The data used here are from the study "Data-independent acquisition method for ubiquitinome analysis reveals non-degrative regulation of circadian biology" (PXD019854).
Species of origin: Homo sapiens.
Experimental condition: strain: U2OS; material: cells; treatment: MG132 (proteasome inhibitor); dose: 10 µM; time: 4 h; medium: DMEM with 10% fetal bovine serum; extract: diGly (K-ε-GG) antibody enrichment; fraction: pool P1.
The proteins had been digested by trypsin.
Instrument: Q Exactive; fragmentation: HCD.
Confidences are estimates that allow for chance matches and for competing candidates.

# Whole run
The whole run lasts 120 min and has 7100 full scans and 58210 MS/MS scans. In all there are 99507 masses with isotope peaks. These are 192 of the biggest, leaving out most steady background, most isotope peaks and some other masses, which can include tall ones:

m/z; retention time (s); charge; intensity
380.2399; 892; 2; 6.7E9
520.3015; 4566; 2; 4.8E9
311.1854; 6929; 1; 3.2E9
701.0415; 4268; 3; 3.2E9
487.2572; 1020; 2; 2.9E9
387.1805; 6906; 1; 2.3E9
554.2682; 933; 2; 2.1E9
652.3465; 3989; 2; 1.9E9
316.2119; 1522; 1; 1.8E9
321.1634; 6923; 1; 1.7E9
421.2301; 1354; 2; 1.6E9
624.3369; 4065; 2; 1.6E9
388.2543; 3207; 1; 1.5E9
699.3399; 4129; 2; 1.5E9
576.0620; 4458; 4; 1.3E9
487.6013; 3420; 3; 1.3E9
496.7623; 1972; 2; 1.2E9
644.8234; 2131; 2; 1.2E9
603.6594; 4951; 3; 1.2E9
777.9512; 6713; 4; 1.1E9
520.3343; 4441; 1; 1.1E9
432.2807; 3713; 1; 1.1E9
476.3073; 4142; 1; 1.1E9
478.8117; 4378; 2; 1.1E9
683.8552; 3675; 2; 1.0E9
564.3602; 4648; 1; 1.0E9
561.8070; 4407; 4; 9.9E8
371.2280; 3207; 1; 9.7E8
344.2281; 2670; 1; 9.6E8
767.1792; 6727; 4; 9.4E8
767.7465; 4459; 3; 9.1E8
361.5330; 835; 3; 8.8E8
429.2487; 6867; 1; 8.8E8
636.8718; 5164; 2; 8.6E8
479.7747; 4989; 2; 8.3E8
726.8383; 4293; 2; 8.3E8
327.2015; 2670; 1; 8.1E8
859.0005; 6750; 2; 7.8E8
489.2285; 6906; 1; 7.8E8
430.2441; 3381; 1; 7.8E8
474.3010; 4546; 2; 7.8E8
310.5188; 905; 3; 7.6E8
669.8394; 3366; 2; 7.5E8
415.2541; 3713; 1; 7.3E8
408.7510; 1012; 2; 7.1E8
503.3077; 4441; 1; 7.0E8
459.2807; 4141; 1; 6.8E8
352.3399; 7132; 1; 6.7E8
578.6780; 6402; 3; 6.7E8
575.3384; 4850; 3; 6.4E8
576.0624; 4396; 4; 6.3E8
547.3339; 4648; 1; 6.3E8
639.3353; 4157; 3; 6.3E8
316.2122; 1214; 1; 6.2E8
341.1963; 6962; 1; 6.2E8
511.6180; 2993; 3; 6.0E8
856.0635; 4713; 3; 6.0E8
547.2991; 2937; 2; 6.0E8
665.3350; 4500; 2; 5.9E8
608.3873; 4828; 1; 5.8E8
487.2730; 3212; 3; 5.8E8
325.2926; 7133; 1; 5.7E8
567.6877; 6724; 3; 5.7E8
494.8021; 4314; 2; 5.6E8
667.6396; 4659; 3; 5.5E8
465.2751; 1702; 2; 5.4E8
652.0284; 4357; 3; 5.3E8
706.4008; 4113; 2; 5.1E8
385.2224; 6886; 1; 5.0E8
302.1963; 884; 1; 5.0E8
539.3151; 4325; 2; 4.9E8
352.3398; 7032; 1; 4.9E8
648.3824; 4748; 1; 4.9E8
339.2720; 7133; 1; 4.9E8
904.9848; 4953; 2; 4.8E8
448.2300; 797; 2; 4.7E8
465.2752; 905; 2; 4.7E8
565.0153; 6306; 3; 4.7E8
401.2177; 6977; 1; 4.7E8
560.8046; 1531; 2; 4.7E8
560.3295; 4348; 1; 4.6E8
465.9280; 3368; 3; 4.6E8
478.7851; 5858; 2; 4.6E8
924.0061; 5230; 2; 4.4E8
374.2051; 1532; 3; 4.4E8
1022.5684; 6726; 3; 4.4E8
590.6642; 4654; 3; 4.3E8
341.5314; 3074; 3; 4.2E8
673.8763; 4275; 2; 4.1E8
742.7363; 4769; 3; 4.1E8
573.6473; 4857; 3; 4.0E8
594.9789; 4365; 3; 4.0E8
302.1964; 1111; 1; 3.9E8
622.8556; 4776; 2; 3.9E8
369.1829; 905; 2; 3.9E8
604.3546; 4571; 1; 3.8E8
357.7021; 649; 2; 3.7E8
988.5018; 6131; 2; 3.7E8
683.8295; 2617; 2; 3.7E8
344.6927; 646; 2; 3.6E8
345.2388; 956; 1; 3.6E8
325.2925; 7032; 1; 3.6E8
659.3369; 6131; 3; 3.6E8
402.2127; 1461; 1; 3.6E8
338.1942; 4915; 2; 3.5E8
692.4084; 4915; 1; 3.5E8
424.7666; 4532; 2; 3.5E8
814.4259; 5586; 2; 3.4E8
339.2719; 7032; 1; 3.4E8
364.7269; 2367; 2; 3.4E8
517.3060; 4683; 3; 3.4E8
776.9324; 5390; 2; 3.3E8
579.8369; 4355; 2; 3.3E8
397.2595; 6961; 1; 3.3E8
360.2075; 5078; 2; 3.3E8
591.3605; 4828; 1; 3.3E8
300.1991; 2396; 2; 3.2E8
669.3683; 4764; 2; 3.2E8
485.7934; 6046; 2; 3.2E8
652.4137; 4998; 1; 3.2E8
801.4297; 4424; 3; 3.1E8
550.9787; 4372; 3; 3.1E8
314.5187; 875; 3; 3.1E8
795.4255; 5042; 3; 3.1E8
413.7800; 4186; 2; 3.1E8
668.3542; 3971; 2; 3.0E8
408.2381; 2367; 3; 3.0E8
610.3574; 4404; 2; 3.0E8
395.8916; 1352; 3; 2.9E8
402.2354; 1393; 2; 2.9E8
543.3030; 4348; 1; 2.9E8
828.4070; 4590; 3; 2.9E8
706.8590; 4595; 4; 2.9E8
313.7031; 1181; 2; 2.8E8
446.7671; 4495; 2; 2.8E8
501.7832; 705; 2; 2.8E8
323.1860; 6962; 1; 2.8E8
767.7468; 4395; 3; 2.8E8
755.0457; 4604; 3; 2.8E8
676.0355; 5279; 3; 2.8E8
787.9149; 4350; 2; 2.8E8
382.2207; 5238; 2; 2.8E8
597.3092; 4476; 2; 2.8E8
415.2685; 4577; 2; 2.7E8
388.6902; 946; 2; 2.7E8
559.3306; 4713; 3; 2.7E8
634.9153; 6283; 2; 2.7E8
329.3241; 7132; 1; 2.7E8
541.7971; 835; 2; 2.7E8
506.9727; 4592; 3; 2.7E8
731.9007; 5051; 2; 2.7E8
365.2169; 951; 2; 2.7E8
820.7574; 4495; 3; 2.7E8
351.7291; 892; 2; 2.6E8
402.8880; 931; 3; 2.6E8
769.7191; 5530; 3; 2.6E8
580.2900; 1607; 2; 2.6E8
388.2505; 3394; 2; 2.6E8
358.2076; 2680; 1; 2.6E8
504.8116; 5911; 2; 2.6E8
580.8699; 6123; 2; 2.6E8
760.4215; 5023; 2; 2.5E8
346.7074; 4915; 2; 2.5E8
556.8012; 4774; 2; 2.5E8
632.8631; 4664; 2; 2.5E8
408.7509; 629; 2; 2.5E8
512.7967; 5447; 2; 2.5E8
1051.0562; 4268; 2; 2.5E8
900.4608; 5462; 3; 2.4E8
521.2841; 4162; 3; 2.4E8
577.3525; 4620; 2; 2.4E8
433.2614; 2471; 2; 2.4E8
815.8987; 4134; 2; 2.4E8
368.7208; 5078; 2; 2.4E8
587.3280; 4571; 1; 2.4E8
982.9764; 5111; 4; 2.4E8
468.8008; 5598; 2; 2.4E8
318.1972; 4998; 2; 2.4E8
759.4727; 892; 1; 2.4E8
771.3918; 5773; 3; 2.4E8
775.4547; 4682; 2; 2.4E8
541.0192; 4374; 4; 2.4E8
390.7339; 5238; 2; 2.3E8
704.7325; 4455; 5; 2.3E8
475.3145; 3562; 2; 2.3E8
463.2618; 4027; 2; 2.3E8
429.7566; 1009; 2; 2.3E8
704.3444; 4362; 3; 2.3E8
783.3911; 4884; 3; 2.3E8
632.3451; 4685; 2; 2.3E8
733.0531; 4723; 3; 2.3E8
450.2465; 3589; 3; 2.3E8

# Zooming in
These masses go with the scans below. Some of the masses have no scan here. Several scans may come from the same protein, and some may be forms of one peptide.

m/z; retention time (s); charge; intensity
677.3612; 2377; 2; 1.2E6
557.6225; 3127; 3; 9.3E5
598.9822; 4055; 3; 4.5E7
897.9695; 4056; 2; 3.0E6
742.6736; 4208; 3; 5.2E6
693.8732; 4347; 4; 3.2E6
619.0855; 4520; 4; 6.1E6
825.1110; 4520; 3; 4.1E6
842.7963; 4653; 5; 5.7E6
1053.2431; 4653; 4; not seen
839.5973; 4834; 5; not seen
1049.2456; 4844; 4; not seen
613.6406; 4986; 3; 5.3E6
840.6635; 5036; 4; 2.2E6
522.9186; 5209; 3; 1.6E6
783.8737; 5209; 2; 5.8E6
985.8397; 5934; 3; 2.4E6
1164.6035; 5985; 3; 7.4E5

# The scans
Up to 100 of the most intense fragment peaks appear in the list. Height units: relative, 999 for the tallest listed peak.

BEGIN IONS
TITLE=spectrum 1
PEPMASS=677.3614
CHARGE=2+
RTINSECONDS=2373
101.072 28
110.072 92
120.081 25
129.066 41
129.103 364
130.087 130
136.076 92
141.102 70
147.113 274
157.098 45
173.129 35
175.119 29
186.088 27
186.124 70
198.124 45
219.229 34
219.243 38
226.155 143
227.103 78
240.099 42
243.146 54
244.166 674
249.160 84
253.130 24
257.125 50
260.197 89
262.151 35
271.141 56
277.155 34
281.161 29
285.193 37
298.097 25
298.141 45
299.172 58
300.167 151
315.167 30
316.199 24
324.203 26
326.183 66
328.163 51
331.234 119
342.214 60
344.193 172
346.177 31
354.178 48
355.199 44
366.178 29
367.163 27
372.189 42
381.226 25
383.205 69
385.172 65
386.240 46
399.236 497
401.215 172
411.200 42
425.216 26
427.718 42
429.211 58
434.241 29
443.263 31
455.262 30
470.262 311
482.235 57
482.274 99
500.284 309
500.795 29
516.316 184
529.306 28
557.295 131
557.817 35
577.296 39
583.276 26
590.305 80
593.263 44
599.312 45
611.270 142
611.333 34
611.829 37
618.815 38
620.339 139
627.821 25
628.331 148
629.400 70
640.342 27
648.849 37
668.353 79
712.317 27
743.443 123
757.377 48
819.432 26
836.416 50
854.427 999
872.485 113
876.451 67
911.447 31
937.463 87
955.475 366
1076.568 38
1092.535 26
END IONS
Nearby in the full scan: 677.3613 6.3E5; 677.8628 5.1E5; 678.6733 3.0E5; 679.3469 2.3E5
Ions assigned:
- y1 +K, 147.113
- y2 +L, 260.197
- y3 +A, 331.234
- y5 +GQ, 516.316
- y6 +L, 629.400
- y7 +N, 743.443
- y8 +E, 872.485
- y9 2+ +K[GG], 557.817
- b2 +[Gln->pyro-Glu]-QQ, 240.099
- b3 +K[GG], 482.235
- y1-H2O, 129.103
- y1-NH3, 130.087
- b4-H2O, 593.263
- prec-H2O 2+, 668.353
- imm Q, 101.072
ID: [Gln->pyro-Glu]-QQK[GG]ENLGQALK
Est. probability: 0.99
Source protein: HAUS augmin-like complex subunit 5 (HAUS5, O94927)

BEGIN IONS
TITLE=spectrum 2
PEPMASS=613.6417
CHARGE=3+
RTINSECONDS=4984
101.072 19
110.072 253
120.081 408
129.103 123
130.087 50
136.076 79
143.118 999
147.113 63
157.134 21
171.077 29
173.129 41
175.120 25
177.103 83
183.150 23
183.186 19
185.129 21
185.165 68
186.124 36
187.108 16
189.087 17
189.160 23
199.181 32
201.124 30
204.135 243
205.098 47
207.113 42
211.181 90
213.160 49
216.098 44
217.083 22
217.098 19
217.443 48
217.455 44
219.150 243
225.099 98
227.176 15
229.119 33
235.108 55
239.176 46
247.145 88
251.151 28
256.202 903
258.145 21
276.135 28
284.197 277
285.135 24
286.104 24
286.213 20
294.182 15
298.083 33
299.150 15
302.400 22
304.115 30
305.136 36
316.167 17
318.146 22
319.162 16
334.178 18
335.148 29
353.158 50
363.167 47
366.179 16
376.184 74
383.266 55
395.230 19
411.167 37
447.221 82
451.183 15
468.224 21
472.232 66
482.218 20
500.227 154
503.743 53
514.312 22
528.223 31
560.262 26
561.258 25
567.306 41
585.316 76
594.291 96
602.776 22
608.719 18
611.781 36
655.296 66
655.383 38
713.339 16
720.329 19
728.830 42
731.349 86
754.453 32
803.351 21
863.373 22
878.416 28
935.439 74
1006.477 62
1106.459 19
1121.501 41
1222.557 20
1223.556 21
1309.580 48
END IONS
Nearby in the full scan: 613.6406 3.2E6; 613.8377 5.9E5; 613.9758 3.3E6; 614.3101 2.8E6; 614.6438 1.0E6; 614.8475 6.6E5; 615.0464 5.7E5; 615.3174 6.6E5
Ions assigned:
- y1 +K, 147.113
- y2 +G, 204.135
- y3 +D, 319.162
- y4 +G, 376.184
- y5 +A, 447.221
- y6 +F, 594.291
- y7 +H, 731.349
- y7 2+, 366.179
- y8 +F, 878.416
- y9 +G, 935.439
- y9 2+, 468.224
- y10 +A, 1006.477
- y10 2+, 503.743
- y11 +D, 1121.501
- y11 2+, 561.258
- y12 +T, 1222.557
- y12 2+, 611.781
- y13 +S, 1309.580
- y13 2+, 655.296
- y14 2+ +F, 728.830
- b2 +[Carbamidomethyl]-LL, 284.197
- b3 +V, 383.266
- y1-H2O, 129.103
- y1-NH3, 130.087
- y2-H2O, 186.124
- y2-NH3, 187.108
- y7-H2O, 713.339
- y12-H2O 2+, 602.776
- a1, 143.118
- a2, 256.202
- internal ST-H2O, 171.077
- internal GF-CO, 177.103
- internal LV-CO, 185.165
- internal ST, 189.087
- internal GF, 205.098
- internal FS-CO, 207.113
- internal LV, 213.160
- internal TD, 217.083
- internal FS-H2O, 217.098
- internal VF-CO, 219.150
- internal FS, 235.108
- internal VF, 247.145
- internal AGF, 276.135
- internal FH, 285.135
- internal STD-H2O, 286.104
- internal STD, 304.115
- internal VFS-H2O, 316.167
- internal VFS, 334.178
- internal FSTD, 451.183
- imm H, 110.072
- imm F, 120.081
- y12 M+1, 1223.556
ID: [Carbamidomethyl]-LLVFSTDAGFHFAGDGK
Est. probability: 0.70
Source protein: Integrin beta-1 (ITGB1, P05556), if the peptide is right

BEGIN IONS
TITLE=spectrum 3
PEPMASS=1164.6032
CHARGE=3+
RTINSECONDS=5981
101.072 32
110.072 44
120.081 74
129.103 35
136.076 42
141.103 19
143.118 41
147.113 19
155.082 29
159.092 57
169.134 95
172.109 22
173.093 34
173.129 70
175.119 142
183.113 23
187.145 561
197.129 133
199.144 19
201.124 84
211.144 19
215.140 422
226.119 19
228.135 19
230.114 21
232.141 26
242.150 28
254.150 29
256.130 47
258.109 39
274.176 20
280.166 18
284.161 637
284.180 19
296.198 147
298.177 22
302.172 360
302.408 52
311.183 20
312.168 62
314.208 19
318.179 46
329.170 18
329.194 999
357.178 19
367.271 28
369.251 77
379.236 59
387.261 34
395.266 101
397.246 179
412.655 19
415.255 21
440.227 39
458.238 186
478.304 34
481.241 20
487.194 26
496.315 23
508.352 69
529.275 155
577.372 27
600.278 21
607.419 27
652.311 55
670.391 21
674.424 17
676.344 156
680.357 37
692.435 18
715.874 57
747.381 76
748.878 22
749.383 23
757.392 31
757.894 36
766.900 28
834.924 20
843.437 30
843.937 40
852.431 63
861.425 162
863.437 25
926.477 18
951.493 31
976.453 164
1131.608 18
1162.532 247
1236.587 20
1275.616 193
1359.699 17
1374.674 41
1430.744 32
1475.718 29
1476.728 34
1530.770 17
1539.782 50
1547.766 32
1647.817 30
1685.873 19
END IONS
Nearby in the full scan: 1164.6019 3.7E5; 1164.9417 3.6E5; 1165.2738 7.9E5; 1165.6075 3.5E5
Ions assigned:
- y1 +R, 175.119
- y2 +G, 232.141
- y3 +P, 329.194
- y4 +E, 458.238
- y5 +A, 529.275
- y6 +F, 676.344
- y7 +A, 747.381
- y8 +N, 861.425
- y9 +D, 976.453
- y10 +W, 1162.532
- y11 +L, 1275.616
- y12 +V, 1374.674
- y15 +TAT, 1647.817
- b2 +TL, 215.140
- b3 +S, 302.172
- b4 +L, 415.255
- y3-H2O, 311.183
- y3-NH3, 312.168
- y4-H2O, 440.227
- y29-NH3 2+, 1530.770
- b2-H2O, 197.129
- b3-H2O, 284.161
- b4-H2O, 397.246
- b7-H2O, 692.435
- a2, 187.145
- a3, 274.176
- a4, 387.261
- internal PG, 155.082
- internal AT, 173.093
- internal LS-CO, 173.129
- internal LS-H2O, 183.113
- internal VV, 199.144
- internal LS, 201.124
- internal LP, 211.144
- internal SLP-H2O, 280.166
- internal PVV, 296.198
- internal SLP, 298.177
- internal LSL, 314.208
- internal PVVV, 395.266
- internal WDNA, 487.194
- internal PVVVI, 508.352
- internal PVVVIV, 607.419
- imm Q, 101.072
- imm H, 110.072
- imm F, 120.081
- imm W, 159.092
ID: TLSLPVVVIVHGSQDNNATATVLWDNAFAEPGR
Est. probability: 0.99
Source protein: Signal transducer and activator of transcription 5B (STAT5B, P51692)

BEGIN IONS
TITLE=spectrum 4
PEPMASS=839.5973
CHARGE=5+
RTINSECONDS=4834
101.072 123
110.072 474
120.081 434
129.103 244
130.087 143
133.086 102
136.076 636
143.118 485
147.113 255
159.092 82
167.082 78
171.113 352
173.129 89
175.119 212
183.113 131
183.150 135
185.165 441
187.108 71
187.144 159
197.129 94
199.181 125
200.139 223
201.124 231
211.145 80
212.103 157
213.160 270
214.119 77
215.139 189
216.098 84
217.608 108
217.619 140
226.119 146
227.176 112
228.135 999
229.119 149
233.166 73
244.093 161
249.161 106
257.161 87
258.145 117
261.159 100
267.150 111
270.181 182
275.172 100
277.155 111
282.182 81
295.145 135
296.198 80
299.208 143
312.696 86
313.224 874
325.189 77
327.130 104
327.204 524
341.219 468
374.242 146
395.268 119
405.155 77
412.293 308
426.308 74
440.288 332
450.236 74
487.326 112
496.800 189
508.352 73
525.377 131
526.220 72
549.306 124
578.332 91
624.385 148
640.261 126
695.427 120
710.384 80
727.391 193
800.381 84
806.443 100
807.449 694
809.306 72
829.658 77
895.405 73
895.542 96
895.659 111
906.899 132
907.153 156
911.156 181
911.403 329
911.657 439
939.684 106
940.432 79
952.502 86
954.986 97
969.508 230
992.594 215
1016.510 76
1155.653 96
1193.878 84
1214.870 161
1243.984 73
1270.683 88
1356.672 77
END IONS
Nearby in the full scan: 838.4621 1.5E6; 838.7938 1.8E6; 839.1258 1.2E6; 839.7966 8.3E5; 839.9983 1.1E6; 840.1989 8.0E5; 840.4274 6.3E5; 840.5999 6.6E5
Ions assigned:
- y1 +K, 147.113
- y2 +Q, 275.172
- y3 +V, 374.242
- y4 +L, 487.326
- y5 +H, 624.385
- y5 2+, 312.696
- y6 +A, 695.427
- y8 +SI, 895.542
- y9 +P, 992.594
- y9 2+, 496.800
- y10 +Y, 1155.653
- y10 2+, 578.332
- y11 +D, 1270.683
- b2 +LG, 171.113
- b3 +G, 228.135
- b4 +I, 341.219
- b5 +V, 440.288
- y1-H2O, 129.103
- y1-NH3, 130.087
- y2-H2O, 257.161
- y2-NH3, 258.145
- a2, 143.118
- a3, 200.139
- a4, 313.224
- a5, 412.293
- internal GIV, 270.181
- internal LPN, 325.189
- internal PND, 327.130
- internal GGIV, 327.204
- imm Q, 101.072
- imm H, 110.072
- imm Y, 136.076
ID: LGGIVLPNDGQC[Carbamidomethyl]HLENNM[Oxidation]YTMSHYYDYPSIAHLVQK
Est. probability: 0.45
Competing matches: LGGIVLPNDGQC[Carbamidomethyl]HLENNMYTM[Oxidation]SHYYDYPSIAHLVQK, probability 0.45
Positional isomers that this scan does not fully resolve.
Source protein: Integrin beta-1 (ITGB1, P05556)

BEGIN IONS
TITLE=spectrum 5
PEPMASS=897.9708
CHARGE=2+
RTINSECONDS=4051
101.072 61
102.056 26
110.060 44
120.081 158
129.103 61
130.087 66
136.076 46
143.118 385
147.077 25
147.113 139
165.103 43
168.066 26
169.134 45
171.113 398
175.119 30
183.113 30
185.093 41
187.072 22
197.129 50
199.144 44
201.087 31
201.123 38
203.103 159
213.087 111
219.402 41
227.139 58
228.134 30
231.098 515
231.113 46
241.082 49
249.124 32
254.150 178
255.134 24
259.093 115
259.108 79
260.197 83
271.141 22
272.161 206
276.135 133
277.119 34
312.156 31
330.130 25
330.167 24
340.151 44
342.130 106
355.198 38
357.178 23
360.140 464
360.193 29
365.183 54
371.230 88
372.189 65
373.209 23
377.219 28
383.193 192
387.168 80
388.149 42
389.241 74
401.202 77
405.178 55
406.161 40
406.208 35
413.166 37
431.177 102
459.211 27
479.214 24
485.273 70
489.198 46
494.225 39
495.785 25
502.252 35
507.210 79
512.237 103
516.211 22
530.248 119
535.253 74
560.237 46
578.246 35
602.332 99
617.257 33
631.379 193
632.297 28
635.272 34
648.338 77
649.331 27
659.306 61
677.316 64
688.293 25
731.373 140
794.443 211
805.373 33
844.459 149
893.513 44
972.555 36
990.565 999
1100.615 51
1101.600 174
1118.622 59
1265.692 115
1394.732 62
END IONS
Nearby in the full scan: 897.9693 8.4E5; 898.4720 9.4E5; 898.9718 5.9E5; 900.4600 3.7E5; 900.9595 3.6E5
Ions assigned:
- y1 +K, 147.113
- y2 +L, 260.197
- y3 +E, 389.241
- y4 +K[GG], 631.379
- y5 +Y, 794.443
- y6 +V, 893.513
- y7 +P, 990.565
- y7 2+, 495.785
- y8 +Q, 1118.622
- y9 +F, 1265.692
- y10 +E, 1394.732
- b2 +AV, 171.113
- b3 +T, 272.161
- b4 +E, 401.202
- b5 +E, 530.248
- b6 +F, 677.316
- b7 +Q, 805.373
- y1-H2O, 129.103
- y1-NH3, 130.087
- y3-H2O, 371.230
- y7-H2O, 972.555
- y8-H2O, 1100.615
- y8-NH3, 1101.600
- b3-H2O, 254.150
- b4-H2O, 383.193
- b5-H2O, 512.237
- b6-H2O, 659.306
- a2, 143.118
- a4, 373.209
- a5, 502.252
- internal PV-CO, 169.134
- internal VT-H2O, 183.113
- internal PV, 197.129
- internal VT, 201.123
- internal TE-CO, 203.103
- internal TE-H2O, 213.087
- internal TE, 231.098
- internal EE-H2O, 241.082
- internal EF-CO, 249.124
- internal EE, 259.093
- internal EF-H2O, 259.108
- internal FQ, 276.135
- internal EF, 277.119
- internal VTE-H2O, 312.156
- internal VTE, 330.167
- internal TEE-H2O, 342.130
- internal TEE, 360.140
- internal PVY, 360.193
- internal K[GG]E, 372.189
- internal EFQ-H2O, 387.168
- internal EEF-H2O, 388.149
- internal EFQ, 405.178
- internal EEF, 406.161
- internal YK[GG], 406.208
- internal VTEE, 459.211
- internal K[GG]EL, 485.273
- internal TEEF, 507.210
- internal YK[GG]E, 535.253
- internal PVYK[GG], 602.332
- internal YK[GG]EL, 648.338
- internal PVYK[GG]E, 731.373
- internal PVYK[GG]EL, 844.459
- imm Q, 101.072
- imm E, 102.056
- imm F, 120.081
- imm Y, 136.076
ID: AVTEEFQPVYK[GG]ELK
Est. probability: 0.99
Source protein: Integrin beta-1 (ITGB1, P05556)

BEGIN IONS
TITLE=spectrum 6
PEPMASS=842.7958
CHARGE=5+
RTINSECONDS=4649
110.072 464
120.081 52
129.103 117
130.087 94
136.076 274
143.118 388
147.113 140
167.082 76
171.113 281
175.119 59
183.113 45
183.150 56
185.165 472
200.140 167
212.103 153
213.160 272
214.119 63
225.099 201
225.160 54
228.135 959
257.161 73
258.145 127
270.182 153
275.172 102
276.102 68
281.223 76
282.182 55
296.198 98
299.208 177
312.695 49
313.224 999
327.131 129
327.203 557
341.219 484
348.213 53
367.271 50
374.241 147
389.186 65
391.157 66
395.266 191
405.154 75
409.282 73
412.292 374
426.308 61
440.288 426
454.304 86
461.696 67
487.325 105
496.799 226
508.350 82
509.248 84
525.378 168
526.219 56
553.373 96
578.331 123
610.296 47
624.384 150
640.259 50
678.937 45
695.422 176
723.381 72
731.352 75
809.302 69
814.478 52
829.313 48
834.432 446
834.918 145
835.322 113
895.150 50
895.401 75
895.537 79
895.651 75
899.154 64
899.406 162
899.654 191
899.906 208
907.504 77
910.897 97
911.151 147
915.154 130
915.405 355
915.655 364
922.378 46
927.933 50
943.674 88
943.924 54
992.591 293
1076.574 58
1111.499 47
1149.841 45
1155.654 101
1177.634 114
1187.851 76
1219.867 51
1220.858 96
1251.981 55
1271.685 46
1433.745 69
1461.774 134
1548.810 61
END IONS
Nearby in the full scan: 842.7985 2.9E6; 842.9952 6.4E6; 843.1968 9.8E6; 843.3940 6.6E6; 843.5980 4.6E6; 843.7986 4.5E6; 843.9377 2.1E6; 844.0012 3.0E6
Ions assigned:
- y1 +K, 147.113
- y2 +Q, 275.172
- y3 +V, 374.241
- y4 +L, 487.325
- y5 +H, 624.384
- y5 2+, 312.695
- y6 +A, 695.422
- y6 2+, 348.213
- y8 +SI, 895.537
- y9 +P, 992.591
- y9 2+, 496.799
- y10 +Y, 1155.654
- y10 2+, 578.331
- y12 +YD, 1433.745
- y30 3+, 1219.867
- b2 +LG, 171.113
- b3 +G, 228.135
- b4 +I, 341.219
- b5 +V, 440.288
- b6 +L, 553.373
- y1-H2O, 129.103
- y1-NH3, 130.087
- y2-H2O, 257.161
- y2-NH3, 258.145
- a2, 143.118
- a3, 200.140
- a4, 313.224
- a5, 412.292
- a6, 525.378
- internal GIV, 270.182
- internal PND, 327.131
- internal GGIV, 327.203
- imm H, 110.072
- imm Y, 136.076
ID: LGGIVLPNDGQC[Carbamidomethyl]HLENNM[Oxidation]YTM[Oxidation]SHYYDYPSIAHLVQK
Est. probability: 0.90
Source protein: Integrin beta-1 (ITGB1, P05556)

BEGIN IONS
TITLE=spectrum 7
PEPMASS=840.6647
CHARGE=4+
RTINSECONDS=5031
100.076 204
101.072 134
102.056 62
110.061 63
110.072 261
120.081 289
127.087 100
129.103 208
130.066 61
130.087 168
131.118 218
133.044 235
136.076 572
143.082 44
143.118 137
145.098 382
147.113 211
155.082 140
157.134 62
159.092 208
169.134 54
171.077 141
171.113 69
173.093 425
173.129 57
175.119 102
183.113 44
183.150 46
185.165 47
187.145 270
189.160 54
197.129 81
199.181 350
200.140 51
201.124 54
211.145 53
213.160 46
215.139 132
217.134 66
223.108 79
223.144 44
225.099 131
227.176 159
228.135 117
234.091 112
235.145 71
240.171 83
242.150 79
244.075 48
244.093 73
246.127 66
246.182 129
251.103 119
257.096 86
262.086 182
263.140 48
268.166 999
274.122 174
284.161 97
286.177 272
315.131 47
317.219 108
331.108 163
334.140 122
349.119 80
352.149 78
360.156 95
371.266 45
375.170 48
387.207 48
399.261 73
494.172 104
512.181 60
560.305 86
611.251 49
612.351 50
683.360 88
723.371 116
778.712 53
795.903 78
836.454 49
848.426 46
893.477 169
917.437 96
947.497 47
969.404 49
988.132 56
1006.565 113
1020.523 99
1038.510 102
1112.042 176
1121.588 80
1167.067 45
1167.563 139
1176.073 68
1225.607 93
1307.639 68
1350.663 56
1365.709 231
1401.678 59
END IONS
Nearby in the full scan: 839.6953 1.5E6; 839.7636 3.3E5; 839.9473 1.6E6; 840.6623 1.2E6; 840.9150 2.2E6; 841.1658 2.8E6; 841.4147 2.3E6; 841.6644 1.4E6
Ions assigned:
- y1 +K, 147.113
- y2 +V, 246.182
- y3 +A, 317.219
- y5 +NE, 560.305
- y6 +Y, 723.371
- y7 +L, 836.454
- y8 +G, 893.477
- y9 +L, 1006.565
- y10 +D, 1121.588
- y12 +PF, 1365.709
- y12 2+, 683.360
- y16 2+, 917.437
- y17 2+ +K[GG], 1038.510
- y18 2+ +F, 1112.042
- y19 2+ +Q, 1176.073
- y20 2+ +V, 1225.607
- y22 2+ +SY, 1350.663
- b2 +AT, 173.093
- b3 +I, 286.177
- b4 +L, 399.261
- y1-H2O, 129.103
- y1-NH3, 130.087
- y19-H2O 2+, 1167.067
- y19-NH3 2+, 1167.563
- b2-H2O, 155.082
- b3-H2O, 268.166
- a2, 145.098
- a4, 371.266
- internal LG-CO, 143.118
- internal LG, 171.113
- internal TI-CO, 187.145
- internal TI-H2O, 197.129
- internal IL-CO, 199.181
- internal VQ-CO, 200.140
- internal TI, 215.139
- internal SY-CO, 223.108
- internal SH, 225.099
- internal IL, 227.176
- internal VQ, 228.135
- internal C[Carbamidomethyl]T-CO, 234.091
- internal YV-CO, 235.145
- internal C[Carbamidomethyl]T-H2O, 244.075
- internal NE, 244.093
- internal LC[Carbamidomethyl]-CO, 246.127
- internal SY, 251.103
- internal C[Carbamidomethyl]T, 262.086
- internal YV, 263.140
- internal LC[Carbamidomethyl], 274.122
- internal NEA, 315.131
- internal C[Carbamidomethyl]TS-H2O, 331.108
- internal TSY-H2O, 334.140
- internal C[Carbamidomethyl]TS, 349.119
- internal TSY, 352.149
- internal PFD, 360.156
- internal LC[Carbamidomethyl]T, 375.170
- internal ILC[Carbamidomethyl], 387.207
- internal C[Carbamidomethyl]TSY, 512.181
- imm Q, 101.072
- imm E, 102.056
- imm H, 110.072
- imm F, 120.081
- imm C(cam), 133.044
- imm Y, 136.076
ID: ATILC[Carbamidomethyl]TSYVQFK[GG]EDSHPFDLGLYNEAVK
Est. probability: 0.99
Source protein: Replication protein A 14 kDa subunit (RPA3, P35244)

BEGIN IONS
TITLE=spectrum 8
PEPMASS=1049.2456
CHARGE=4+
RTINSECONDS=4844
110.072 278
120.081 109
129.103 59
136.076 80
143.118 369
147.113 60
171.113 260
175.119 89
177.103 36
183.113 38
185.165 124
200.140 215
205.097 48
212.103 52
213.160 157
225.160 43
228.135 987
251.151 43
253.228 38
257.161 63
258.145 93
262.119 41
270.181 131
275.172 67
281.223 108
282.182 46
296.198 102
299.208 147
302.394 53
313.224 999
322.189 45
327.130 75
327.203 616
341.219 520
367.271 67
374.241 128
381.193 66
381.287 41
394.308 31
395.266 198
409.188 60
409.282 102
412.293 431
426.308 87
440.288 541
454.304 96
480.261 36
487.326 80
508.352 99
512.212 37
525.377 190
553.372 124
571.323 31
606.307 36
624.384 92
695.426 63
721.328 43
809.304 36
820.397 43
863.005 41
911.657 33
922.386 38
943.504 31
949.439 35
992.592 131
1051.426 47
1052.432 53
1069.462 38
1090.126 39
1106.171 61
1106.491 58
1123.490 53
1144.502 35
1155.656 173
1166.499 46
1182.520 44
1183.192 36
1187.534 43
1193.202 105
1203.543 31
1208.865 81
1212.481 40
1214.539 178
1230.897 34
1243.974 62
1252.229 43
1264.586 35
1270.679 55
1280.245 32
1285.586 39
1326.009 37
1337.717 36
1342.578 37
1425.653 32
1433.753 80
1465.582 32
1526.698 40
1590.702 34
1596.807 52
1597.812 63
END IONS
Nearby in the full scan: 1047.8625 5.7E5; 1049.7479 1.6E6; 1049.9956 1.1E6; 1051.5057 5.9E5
Ions assigned:
- y1 +K, 147.113
- y2 +Q, 275.172
- y3 +V, 374.241
- y4 +L, 487.326
- y5 +H, 624.384
- y6 +A, 695.426
- y9 +PSI, 992.592
- y10 +Y, 1155.656
- y11 +D, 1270.679
- y12 +Y, 1433.753
- y13 +Y, 1596.807
- y30 3+, 1214.539
- y31 3+ +L, 1252.229
- b2 +LG, 171.113
- b3 +G, 228.135
- b4 +I, 341.219
- b5 +V, 440.288
- b6 +L, 553.372
- b21 2+, 1187.534
- y1-H2O, 129.103
- y2-H2O, 257.161
- y2-NH3, 258.145
- a2, 143.118
- a3, 200.140
- a4, 313.224
- a5, 412.293
- a6, 525.377
- internal IV-CO, 185.165
- internal PN, 212.103
- internal IV, 213.160
- internal HL, 251.151
- internal GIV, 270.181
- internal IAH, 322.189
- internal PND, 327.130
- internal GGIV, 327.203
- internal PNDGQ, 512.212
- imm H, 110.072
- imm Y, 136.076
- y13 M+1, 1597.812
ID: LGGIVLPNDGQC[Carbamidomethyl]HLENNMYTM[Oxidation]SHYYDYPSIAHLVQK
Est. probability: 0.50
Competing matches: LGGIVLPNDGQC[Carbamidomethyl]HLENNM[Oxidation]YTMSHYYDYPSIAHLVQK, probability 0.40
Positional isomers that this scan does not fully resolve.
Source protein: Integrin beta-1 (ITGB1, P05556)

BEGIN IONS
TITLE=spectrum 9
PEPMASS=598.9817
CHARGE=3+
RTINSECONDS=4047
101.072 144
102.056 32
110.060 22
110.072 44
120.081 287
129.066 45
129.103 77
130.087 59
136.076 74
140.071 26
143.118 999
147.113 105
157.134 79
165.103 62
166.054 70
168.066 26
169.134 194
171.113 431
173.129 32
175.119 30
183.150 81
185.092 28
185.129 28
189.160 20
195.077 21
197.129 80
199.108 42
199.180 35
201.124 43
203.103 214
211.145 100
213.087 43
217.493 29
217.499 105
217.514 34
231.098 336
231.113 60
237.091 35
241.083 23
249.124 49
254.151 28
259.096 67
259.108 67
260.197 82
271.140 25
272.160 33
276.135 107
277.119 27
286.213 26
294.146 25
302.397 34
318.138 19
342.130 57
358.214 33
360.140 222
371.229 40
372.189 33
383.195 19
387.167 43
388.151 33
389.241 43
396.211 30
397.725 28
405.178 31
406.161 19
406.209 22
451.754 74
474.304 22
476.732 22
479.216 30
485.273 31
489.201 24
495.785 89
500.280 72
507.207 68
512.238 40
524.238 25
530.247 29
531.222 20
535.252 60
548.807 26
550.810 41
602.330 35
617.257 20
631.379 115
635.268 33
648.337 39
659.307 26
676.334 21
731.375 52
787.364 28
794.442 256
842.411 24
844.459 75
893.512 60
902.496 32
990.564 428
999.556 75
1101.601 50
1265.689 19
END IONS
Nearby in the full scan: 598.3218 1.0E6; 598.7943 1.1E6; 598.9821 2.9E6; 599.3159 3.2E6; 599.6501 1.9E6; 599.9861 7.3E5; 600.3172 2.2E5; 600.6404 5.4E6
Same neutral mass as scan 5, in a different charge state and at about the same time. Recurring here: scan 5's y2, y3, y4, y5, y6, y7, y7 2+ and y9.
Ions assigned:
- y1 +K, 147.113
- y2 +L, 260.197
- y3 +E, 389.241
- y4 +K[GG], 631.379
- y5 +Y, 794.442
- y5 2+, 397.725
- y6 +V, 893.512
- y7 +P, 990.564
- y7 2+, 495.785
- y9 +FQ, 1265.689
- b2 +AV, 171.113
- b3 +T, 272.160
- b5 +EE, 530.247
- y1-H2O, 129.103
- y1-NH3, 130.087
- y3-H2O, 371.229
- y8-NH3, 1101.601
- y8-H2O 2+, 550.810
- b3-H2O, 254.151
- b4-H2O, 383.195
- b5-H2O, 512.238
- b6-H2O, 659.307
- b7-H2O, 787.364
- a2, 143.118
- internal PV-CO, 169.134
- internal VT-CO, 173.129
- internal PV, 197.129
- internal VT, 201.124
- internal TE-CO, 203.103
- internal TE-H2O, 213.087
- internal TE, 231.098
- internal EE-H2O, 241.083
- internal EF-CO, 249.124
- internal EE, 259.096
- internal EF-H2O, 259.108
- internal FQ, 276.135
- internal EF, 277.119
- internal TEE-H2O, 342.130
- internal TEE, 360.140
- internal K[GG]E, 372.189
- internal EFQ-H2O, 387.167
- internal EEF-H2O, 388.151
- internal EFQ, 405.178
- internal EEF, 406.161
- internal YK[GG], 406.209
- internal K[GG]EL, 485.273
- internal TEEF, 507.207
- internal YK[GG]E, 535.252
- internal PVYK[GG], 602.330
- internal YK[GG]EL, 648.337
- internal PVYK[GG]E, 731.375
- internal PVYK[GG]EL, 844.459
- imm Q, 101.072
- imm E, 102.056
- imm F, 120.081
- imm Y, 136.076
ID: AVTEEFQPVYK[GG]ELK
Est. probability: 0.99
Source protein: Integrin beta-1 (ITGB1, P05556)

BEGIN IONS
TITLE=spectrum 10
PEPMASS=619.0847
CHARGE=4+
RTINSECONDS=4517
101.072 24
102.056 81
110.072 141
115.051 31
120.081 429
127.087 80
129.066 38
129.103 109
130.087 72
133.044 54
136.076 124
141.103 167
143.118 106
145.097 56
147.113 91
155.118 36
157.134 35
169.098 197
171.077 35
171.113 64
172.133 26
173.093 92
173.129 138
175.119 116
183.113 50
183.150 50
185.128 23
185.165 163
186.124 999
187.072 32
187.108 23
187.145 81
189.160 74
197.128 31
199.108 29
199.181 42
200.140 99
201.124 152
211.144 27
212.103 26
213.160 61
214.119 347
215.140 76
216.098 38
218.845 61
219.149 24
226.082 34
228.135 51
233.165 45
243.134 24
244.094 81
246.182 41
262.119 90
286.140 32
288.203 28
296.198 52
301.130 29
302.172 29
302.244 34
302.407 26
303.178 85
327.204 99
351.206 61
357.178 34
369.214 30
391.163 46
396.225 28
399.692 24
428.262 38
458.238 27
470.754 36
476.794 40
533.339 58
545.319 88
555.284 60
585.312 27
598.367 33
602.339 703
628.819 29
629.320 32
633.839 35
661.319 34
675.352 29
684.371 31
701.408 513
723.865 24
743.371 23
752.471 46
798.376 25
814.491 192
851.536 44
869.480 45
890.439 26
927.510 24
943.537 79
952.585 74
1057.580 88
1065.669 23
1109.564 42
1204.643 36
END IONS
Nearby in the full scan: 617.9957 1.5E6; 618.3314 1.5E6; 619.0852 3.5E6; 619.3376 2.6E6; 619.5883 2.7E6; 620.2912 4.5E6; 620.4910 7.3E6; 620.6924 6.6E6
Ions assigned:
- y1 +R, 175.119
- y2 +Q, 303.178
- y3 +K[GG], 545.319
- y4 +G, 602.339
- y5 +V, 701.408
- y5 2+, 351.206
- y6 +L, 814.491
- y7 +E, 943.537
- y8 +N, 1057.580
- y9 +F, 1204.643
- b2 +NV, 214.119
- b3 +L, 327.204
- y4-NH3, 585.312
- b4-H2O, 396.225
- a2, 186.124
- internal LS-CO, 173.129
- internal LS-H2O, 183.113
- internal VL-CO, 185.165
- internal GE, 187.072
- internal LT-CO, 187.145
- internal LT-H2O, 197.128
- internal LS, 201.124
- internal VL, 213.160
- internal LT, 215.140
- internal TN, 216.098
- internal NE-H2O, 226.082
- internal EL, 243.134
- internal NE, 244.094
- internal FN, 262.119
- internal GEV, 286.140
- internal SLT, 302.172
- internal NEL, 357.178
- internal FNE, 391.163
- internal TNK[GG], 458.238
- imm Q, 101.072
- imm E, 102.056
- imm F, 120.081
ID: NVLSLTNK[GG]GEVFNELVGK[GG]QR
Est. probability: 0.85
Source protein: Integrin beta-1 (ITGB1, P05556)

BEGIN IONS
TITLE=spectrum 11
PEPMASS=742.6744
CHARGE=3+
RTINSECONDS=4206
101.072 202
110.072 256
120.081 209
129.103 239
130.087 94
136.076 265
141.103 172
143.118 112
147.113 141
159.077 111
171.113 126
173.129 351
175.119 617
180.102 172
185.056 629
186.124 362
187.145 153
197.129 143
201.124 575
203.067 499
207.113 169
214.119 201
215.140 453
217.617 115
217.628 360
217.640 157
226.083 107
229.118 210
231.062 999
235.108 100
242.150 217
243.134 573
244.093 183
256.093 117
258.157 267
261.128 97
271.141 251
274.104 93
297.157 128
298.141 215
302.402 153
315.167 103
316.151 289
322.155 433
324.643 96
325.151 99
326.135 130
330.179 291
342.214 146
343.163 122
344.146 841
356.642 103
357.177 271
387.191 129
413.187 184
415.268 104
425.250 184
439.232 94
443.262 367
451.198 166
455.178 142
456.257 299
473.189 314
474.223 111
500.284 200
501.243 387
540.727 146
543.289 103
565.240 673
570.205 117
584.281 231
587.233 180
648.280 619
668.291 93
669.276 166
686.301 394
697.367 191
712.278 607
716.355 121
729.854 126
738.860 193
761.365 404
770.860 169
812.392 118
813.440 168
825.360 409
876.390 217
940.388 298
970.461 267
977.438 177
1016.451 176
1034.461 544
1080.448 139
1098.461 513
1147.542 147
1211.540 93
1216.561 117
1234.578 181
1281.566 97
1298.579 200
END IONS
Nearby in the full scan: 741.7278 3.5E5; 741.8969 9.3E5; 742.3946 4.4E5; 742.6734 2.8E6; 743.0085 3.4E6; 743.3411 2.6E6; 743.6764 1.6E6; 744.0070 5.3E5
Ions assigned:
- y1 +R, 175.119
- y2 +M[Oxidation], 322.155
- y3 +E, 451.198
- y4 +N, 565.240
- y5 +M[Oxidation], 712.278
- y5 2+, 356.642
- y6 +L, 825.360
- y6 2+, 413.187
- y7 +D, 940.388
- y9 +GT, 1098.461
- y10 +L, 1211.540
- y11 +S, 1298.579
- y12 2+ +K[GG], 770.860
- b2 +DD, 231.062
- b3 +L, 344.146
- b4 +E, 473.189
- b5 +N, 587.233
- b6 +V, 686.301
- y2-CH4SO, 258.157
- y4-CH4SO, 501.243
- y5-CH4SO, 648.280
- y5-CH4SO 2+, 324.643
- y6-CH4SO, 761.365
- y7-CH4SO, 876.390
- y8-CH4SO, 977.438
- y9-CH4SO, 1034.461
- y9-H2O, 1080.448
- y9-H2O 2+, 540.727
- y10-CH4SO, 1147.542
- y11-CH4SO, 1234.578
- y12-CH4SO 2+, 738.860
- b3-H2O, 326.135
- b4-H2O, 455.178
- b5-NH3, 570.205
- b6-H2O, 668.291
- b6-NH3, 669.276
- a2, 203.067
- a3, 316.151
- internal GTD-H2O, 256.093
- internal GTD, 274.104
- internal ENV-H2O, 325.151
- internal ENV, 343.163
- internal LEN, 357.177
- internal LGTD, 387.191
- internal K[GG]SL-H2O, 425.250
- internal K[GG]SL, 443.262
- internal NVK[GG], 456.257
- internal K[GG]SLG, 500.284
- internal NVK[GG]S, 543.289
ID: DDLENVK[GG]SLGTDLM[Oxidation]NEM[Oxidation]R
Est. probability: 0.99
Source protein: Integrin beta-1 (ITGB1, P05556)

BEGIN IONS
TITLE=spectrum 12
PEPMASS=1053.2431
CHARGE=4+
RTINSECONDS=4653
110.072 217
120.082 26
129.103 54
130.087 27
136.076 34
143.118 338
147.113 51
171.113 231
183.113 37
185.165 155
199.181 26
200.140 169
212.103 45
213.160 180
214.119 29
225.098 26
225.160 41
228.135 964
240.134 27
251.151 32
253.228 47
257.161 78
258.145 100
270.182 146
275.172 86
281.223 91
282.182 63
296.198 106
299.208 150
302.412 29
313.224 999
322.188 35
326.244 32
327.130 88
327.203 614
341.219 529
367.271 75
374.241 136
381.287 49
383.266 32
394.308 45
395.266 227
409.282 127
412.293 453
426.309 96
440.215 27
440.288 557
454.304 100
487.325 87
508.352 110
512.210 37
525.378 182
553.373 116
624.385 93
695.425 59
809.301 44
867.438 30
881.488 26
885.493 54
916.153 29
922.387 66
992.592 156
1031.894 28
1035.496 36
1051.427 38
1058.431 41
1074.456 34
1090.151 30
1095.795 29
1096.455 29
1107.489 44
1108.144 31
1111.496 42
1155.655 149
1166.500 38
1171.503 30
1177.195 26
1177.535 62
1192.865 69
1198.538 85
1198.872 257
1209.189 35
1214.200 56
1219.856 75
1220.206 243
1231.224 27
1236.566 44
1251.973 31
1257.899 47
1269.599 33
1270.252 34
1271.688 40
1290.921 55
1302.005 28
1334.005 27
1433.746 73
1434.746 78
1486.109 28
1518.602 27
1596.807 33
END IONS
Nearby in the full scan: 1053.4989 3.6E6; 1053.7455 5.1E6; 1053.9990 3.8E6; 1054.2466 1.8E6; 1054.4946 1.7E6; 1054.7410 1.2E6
The same neutral mass as scan 6, in a different charge state and at about the same time. The peaks in common include scan 6's y2, y3, y4, y5, y6, y9, y10 and y12.
Ions assigned:
- y1 +K, 147.113
- y2 +Q, 275.172
- y3 +V, 374.241
- y4 +L, 487.325
- y5 +H, 624.385
- y6 +A, 695.425
- y9 +PSI, 992.592
- y10 +Y, 1155.655
- y12 +YD, 1433.746
- y13 +Y, 1596.807
- y14 2+ +H, 867.438
- b2 +LG, 171.113
- b3 +G, 228.135
- b4 +I, 341.219
- b5 +V, 440.288
- b6 +L, 553.373
- y1-H2O, 129.103
- y1-NH3, 130.087
- y2-H2O, 257.161
- y2-NH3, 258.145
- a2, 143.118
- a3, 200.140
- a4, 313.224
- a5, 412.293
- a6, 525.378
- internal GIV, 270.182
- internal IAH, 322.188
- internal IVL, 326.244
- internal PND, 327.130
- internal GGIV, 327.203
- internal GIVL, 383.266
- internal LPND, 440.215
- internal PNDGQ, 512.210
- imm H, 110.072
- imm Y, 136.076
- y12 M+1, 1434.746
ID: LGGIVLPNDGQC[Carbamidomethyl]HLENNM[Oxidation]YTM[Oxidation]SHYYDYPSIAHLVQK
Est. probability: 0.90
Source protein: Integrin beta-1 (ITGB1, P05556)

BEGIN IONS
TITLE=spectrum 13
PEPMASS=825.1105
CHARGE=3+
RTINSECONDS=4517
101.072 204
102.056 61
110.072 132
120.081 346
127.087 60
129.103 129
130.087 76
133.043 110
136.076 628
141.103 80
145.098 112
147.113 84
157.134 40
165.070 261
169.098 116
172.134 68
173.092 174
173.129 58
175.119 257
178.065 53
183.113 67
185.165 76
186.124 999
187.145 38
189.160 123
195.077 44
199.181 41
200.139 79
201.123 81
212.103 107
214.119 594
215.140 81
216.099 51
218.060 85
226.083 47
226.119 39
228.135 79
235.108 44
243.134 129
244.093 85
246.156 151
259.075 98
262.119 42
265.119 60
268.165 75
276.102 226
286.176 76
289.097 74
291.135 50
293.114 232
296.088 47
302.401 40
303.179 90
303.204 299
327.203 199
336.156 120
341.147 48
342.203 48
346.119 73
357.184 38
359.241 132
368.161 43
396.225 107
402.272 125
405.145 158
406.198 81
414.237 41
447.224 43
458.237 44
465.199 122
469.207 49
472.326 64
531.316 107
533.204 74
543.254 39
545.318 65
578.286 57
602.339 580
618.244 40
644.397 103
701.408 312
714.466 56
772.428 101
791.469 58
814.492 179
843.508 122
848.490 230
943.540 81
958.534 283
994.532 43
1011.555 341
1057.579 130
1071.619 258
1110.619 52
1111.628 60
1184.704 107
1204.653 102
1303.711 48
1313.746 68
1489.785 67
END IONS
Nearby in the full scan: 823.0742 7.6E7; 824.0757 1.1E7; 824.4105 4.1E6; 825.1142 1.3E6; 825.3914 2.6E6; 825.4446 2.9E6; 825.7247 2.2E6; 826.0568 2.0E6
The same neutral mass as scan 10, at another charge and at about the same time. Shared peaks include that scan's y2, y3, y4, y5, y6, y7, y8 and y9.
Ions assigned:
- y1 +R, 175.119
- y2 +Q, 303.179
- y3 +K[GG], 545.318
- y4 +G, 602.339
- y5 +V, 701.408
- y6 +L, 814.492
- y7 +E, 943.540
- y8 +N, 1057.579
- y9 +F, 1204.653
- y10 +V, 1303.711
- y12 +GE, 1489.785
- b2 +NV, 214.119
- b3 +L, 327.203
- b4 +S, 414.237
- b4-H2O, 396.225
- a2, 186.124
- internal ELV, 342.203
- internal TNK[GG], 458.237
- internal NK[GG]GE, 543.254
- imm Q, 101.072
- imm E, 102.056
- imm F, 120.081
ID: NVLSLTNK[GG]GEVFNELVGK[GG]QR
Est. probability: 0.90
Source protein: Integrin beta-1 (ITGB1, P05556)

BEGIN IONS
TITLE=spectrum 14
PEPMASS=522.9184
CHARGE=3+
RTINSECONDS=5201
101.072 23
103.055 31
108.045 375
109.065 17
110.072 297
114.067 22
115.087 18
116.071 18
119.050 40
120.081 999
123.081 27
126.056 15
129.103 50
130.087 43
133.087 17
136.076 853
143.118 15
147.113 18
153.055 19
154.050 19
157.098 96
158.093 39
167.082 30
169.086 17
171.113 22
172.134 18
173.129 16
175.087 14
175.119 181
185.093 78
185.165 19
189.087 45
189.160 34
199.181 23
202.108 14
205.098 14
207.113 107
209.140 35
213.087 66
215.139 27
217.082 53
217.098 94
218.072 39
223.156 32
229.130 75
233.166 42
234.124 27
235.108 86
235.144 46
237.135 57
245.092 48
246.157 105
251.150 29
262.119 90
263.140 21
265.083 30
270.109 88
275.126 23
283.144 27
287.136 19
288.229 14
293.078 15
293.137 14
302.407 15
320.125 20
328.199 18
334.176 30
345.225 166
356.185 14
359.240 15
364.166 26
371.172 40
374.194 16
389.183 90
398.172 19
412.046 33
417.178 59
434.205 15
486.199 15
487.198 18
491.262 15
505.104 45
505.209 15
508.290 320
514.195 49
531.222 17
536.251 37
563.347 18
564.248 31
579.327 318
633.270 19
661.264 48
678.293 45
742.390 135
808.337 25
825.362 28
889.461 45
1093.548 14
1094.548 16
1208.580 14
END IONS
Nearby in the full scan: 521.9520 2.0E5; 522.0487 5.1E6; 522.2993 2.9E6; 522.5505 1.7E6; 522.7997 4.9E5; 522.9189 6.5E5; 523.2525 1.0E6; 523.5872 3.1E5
Ions assigned:
- y1 +R, 175.119
- y2 +A, 246.157
- y3 +V, 345.225
- y4 +Y, 508.290
- y5 +A, 579.327
- y6 +Y, 742.390
- y7 +F, 889.461
- y9 +GF, 1093.548
- y10 +D, 1208.580
- b2 +FN, 262.119
- b5 +PDG, 531.222
- b6 +F, 678.293
- b7 +F, 825.362
- y1-NH3, 158.093
- y2-NH3, 229.130
- y3-NH3, 328.199
- y4-NH3, 491.262
- b2-NH3, 245.092
- b5-NH3, 514.195
- b6-NH3, 661.264
- b7-NH3, 808.337
- a2, 234.124
- internal VA-CO, 143.118
- internal VA, 171.113
- internal PD-CO, 185.093
- internal GF, 205.098
- internal YA-CO, 207.113
- internal PD, 213.087
- internal YA, 235.108
- internal YV-CO, 235.144
- internal YV, 263.140
- internal PDG, 270.109
- internal DGF, 320.125
- internal AYV, 334.176
- internal YAY, 398.172
- internal PDGF, 417.178
- internal PDGFF, 564.248
- imm F, 120.081
- imm Y, 136.076
- y9 M+1, 1094.548
ID: FNPDGFFYAYVAR
Est. probability: 0.99
Source protein: Vacuolar fusion protein MON1 homolog B (MON1B, Q7L1V2)

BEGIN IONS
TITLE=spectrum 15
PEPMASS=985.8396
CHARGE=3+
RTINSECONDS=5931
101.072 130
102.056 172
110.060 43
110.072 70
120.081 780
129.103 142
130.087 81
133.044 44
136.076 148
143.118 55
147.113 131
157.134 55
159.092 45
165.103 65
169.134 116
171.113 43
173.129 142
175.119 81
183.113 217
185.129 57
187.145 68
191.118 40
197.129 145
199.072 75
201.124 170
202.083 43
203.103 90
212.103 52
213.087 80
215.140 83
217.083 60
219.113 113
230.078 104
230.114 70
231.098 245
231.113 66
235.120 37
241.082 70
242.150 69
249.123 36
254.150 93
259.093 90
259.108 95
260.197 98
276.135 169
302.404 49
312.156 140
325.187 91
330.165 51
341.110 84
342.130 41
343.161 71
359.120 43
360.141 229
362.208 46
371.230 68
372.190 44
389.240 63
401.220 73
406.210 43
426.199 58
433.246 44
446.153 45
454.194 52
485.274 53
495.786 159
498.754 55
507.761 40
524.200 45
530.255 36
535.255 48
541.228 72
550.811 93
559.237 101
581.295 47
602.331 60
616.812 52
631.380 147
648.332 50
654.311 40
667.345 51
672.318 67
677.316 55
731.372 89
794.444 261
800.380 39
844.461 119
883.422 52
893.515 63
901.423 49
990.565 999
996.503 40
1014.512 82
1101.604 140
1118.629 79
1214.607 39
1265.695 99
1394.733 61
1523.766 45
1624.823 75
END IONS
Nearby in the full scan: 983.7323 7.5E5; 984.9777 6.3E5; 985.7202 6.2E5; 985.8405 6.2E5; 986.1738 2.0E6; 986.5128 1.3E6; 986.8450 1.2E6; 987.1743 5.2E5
Relative to scan 5, the neutral mass is about 1160.57 Da heavier. Recurring here: scan 5's y4, y5, y6, y7, y7 2+, y8, y9 and y10.
Ions assigned:
- y1 +K, 147.113
- y2 +L, 260.197
- y3 +E, 389.240
- y4 +K[GG], 631.380
- y5 +Y, 794.444
- y6 +V, 893.515
- y7 +P, 990.565
- y7 2+, 495.786
- y8 +Q, 1118.629
- y9 +F, 1265.695
- y10 +E, 1394.733
- y11 +E, 1523.766
- y12 +T, 1624.823
- b2 +LS, 201.124
- b3 +E, 330.165
- b5 +NN[Deamidated], 559.237
- b6 +I, 672.318
- b7 +Q, 800.380
- b8 +T, 901.423
- b9 +I, 1014.512
- y1-H2O, 129.103
- y1-NH3, 130.087
- y3-H2O, 371.230
- y8-NH3, 1101.604
- y8-H2O 2+, 550.811
- b2-H2O, 183.113
- b3-H2O, 312.156
- b4-H2O, 426.199
- b5-H2O, 541.228
- b6-H2O, 654.311
- b8-H2O, 883.422
- b9-H2O, 996.503
- b11-H2O, 1214.607
- a2, 173.129
- internal AV-CO, 143.118
- internal PV-CO, 169.134
- internal AV, 171.113
- internal TI-CO, 187.145
- internal FA-CO, 191.118
- internal PV, 197.129
- internal SE-H2O, 199.072
- internal NN[Deamidated]-CO, 202.083
- internal TE-CO, 203.103
- internal QT-H2O, 212.103
- internal TE-H2O, 213.087
- internal TI, 215.140
- internal SE, 217.083
- internal FA, 219.113
- internal NN[Deamidated], 230.078
- internal QT, 230.114
- internal TE, 231.098
- internal EE-H2O, 241.082
- internal IQ, 242.150
- internal EE, 259.093
- internal FQ, 276.135
- internal QPV, 325.187
- internal ENN[Deamidated]-H2O, 341.110
- internal TEE-H2O, 342.130
- internal NN[Deamidated]I, 343.161
- internal ENN[Deamidated], 359.120
- internal TEE, 360.141
- internal TIF, 362.208
- internal K[GG]E, 372.190
- internal YK[GG], 406.210
- internal TIFA, 433.246
- internal SENN[Deamidated], 446.153
- internal K[GG]EL, 485.274
- internal YK[GG]E, 535.255
- internal PVYK[GG], 602.331
- internal YK[GG]EL, 648.332
- internal PVYK[GG]E, 731.372
- internal PVYK[GG]EL, 844.461
- imm Q, 101.072
- imm E, 102.056
- imm F, 120.081
- imm Y, 136.076
ID: LSENN[Deamidated]IQTIFAVTEEFQPVYK[GG]ELK
Est. probability: 0.70
Competing matches: LSEN[Deamidated]NIQTIFAVTEEFQPVYK[GG]ELK, probability 0.20
Source protein: Integrin beta-1 (ITGB1, P05556)

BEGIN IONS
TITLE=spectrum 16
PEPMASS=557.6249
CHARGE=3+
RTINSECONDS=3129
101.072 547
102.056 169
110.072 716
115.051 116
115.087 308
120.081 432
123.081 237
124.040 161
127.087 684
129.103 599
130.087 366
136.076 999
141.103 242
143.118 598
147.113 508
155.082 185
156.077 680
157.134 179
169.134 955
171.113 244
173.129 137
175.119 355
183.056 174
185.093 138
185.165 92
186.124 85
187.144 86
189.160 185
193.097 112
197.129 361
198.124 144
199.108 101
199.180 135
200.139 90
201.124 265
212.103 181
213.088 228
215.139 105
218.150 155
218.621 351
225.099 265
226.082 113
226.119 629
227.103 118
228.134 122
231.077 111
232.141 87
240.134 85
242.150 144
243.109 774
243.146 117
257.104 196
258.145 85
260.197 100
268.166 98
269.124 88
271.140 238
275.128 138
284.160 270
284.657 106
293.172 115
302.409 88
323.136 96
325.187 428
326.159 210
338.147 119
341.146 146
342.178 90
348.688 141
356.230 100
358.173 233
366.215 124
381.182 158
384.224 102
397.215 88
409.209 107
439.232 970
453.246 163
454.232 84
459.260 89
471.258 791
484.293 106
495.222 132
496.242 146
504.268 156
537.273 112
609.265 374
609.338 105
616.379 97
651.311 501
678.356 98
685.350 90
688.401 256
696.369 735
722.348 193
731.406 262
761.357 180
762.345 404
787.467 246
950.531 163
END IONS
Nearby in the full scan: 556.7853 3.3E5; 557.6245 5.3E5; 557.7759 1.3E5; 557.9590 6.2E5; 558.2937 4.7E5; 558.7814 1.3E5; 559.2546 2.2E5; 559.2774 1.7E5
Ions assigned:
- y1 +H, 156.077
- y2 +S, 243.109
- y3 +V, 342.178
- y4 +P, 439.232
- y6 +PD, 651.311
- y6 2+, 326.159
- b2 +DK[GG], 358.173
- b3 +L, 471.258
- b4 2+ +P, 284.657
- b5 +Q, 696.369
- b5 2+, 348.688
- b6 2+ +P, 397.215
- y2-H2O, 225.099
- y7-H2O, 761.357
- y7-NH3, 762.345
- y7-H2O 2+, 381.182
- b2-NH3, 341.146
- b3-H2O, 453.246
- b3-NH3, 454.232
- b5-H2O, 678.356
- internal PVS, 284.160
- internal QPV, 325.187
- internal PDPV, 409.209
- internal PDPVS, 496.242
- imm Q, 101.072
- imm H, 110.072
ID: DK[GG]LPQPVQPDPVSH
Est. probability: 0.99
Source protein: Integrin beta-1 (ITGB1, P05556)

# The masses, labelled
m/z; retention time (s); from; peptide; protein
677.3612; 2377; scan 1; [Gln->pyro-Glu]-QQK[GG]ENLGQALK; HAUS5
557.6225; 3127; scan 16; DK[GG]LPQPVQPDPVSH; ITGB1
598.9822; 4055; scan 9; AVTEEFQPVYK[GG]ELK; ITGB1
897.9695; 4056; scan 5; AVTEEFQPVYK[GG]ELK; ITGB1
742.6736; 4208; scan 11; DDLENVK[GG]SLGTDLM[Oxidation]NEM[Oxidation]R; ITGB1
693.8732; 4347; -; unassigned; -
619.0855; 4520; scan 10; NVLSLTNK[GG]GEVFNELVGK[GG]QR; ITGB1
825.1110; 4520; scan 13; NVLSLTNK[GG]GEVFNELVGK[GG]QR; ITGB1
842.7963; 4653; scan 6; LGGIVLPNDGQC[Carbamidomethyl]HLENNM[Oxidation]YTM[Oxidation]SHYYDYPSIAHLVQK; ITGB1
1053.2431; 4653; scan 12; LGGIVLPNDGQC[Carbamidomethyl]HLENNM[Oxidation]YTM[Oxidation]SHYYDYPSIAHLVQK; ITGB1
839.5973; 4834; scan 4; LGGIVLPNDGQC[Carbamidomethyl]HLENNM[Oxidation]YTMSHYYDYPSIAHLVQK (site uncertain); ITGB1
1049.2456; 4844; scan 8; LGGIVLPNDGQC[Carbamidomethyl]HLENNMYTM[Oxidation]SHYYDYPSIAHLVQK (site uncertain); ITGB1
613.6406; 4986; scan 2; [Carbamidomethyl]-LLVFSTDAGFHFAGDGK (uncertain); ITGB1, if the peptide is right
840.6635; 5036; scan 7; ATILC[Carbamidomethyl]TSYVQFK[GG]EDSHPFDLGLYNEAVK; RPA3
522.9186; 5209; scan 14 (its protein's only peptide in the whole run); FNPDGFFYAYVAR; MON1B (rests on one peptide)
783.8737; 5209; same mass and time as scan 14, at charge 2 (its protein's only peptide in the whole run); FNPDGFFYAYVAR; MON1B (rests on one peptide)
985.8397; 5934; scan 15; LSENN[Deamidated]IQTIFAVTEEFQPVYK[GG]ELK (uncertain); ITGB1
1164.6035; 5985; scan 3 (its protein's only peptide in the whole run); TLSLPVVVIVHGSQDNNATATVLWDNAFAEPGR; STAT5B (rests on one peptide)

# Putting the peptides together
- Scans 4, 5, 6, 8, 9, 10, 11, 12, 13, 15 and 16: 6 peptides of Integrin beta-1 (ITGB1, P05556). These scans cover residues 157-174, 221-240, 290-349 and 677-690 of its 798 residues. Scan 2 may belong here too.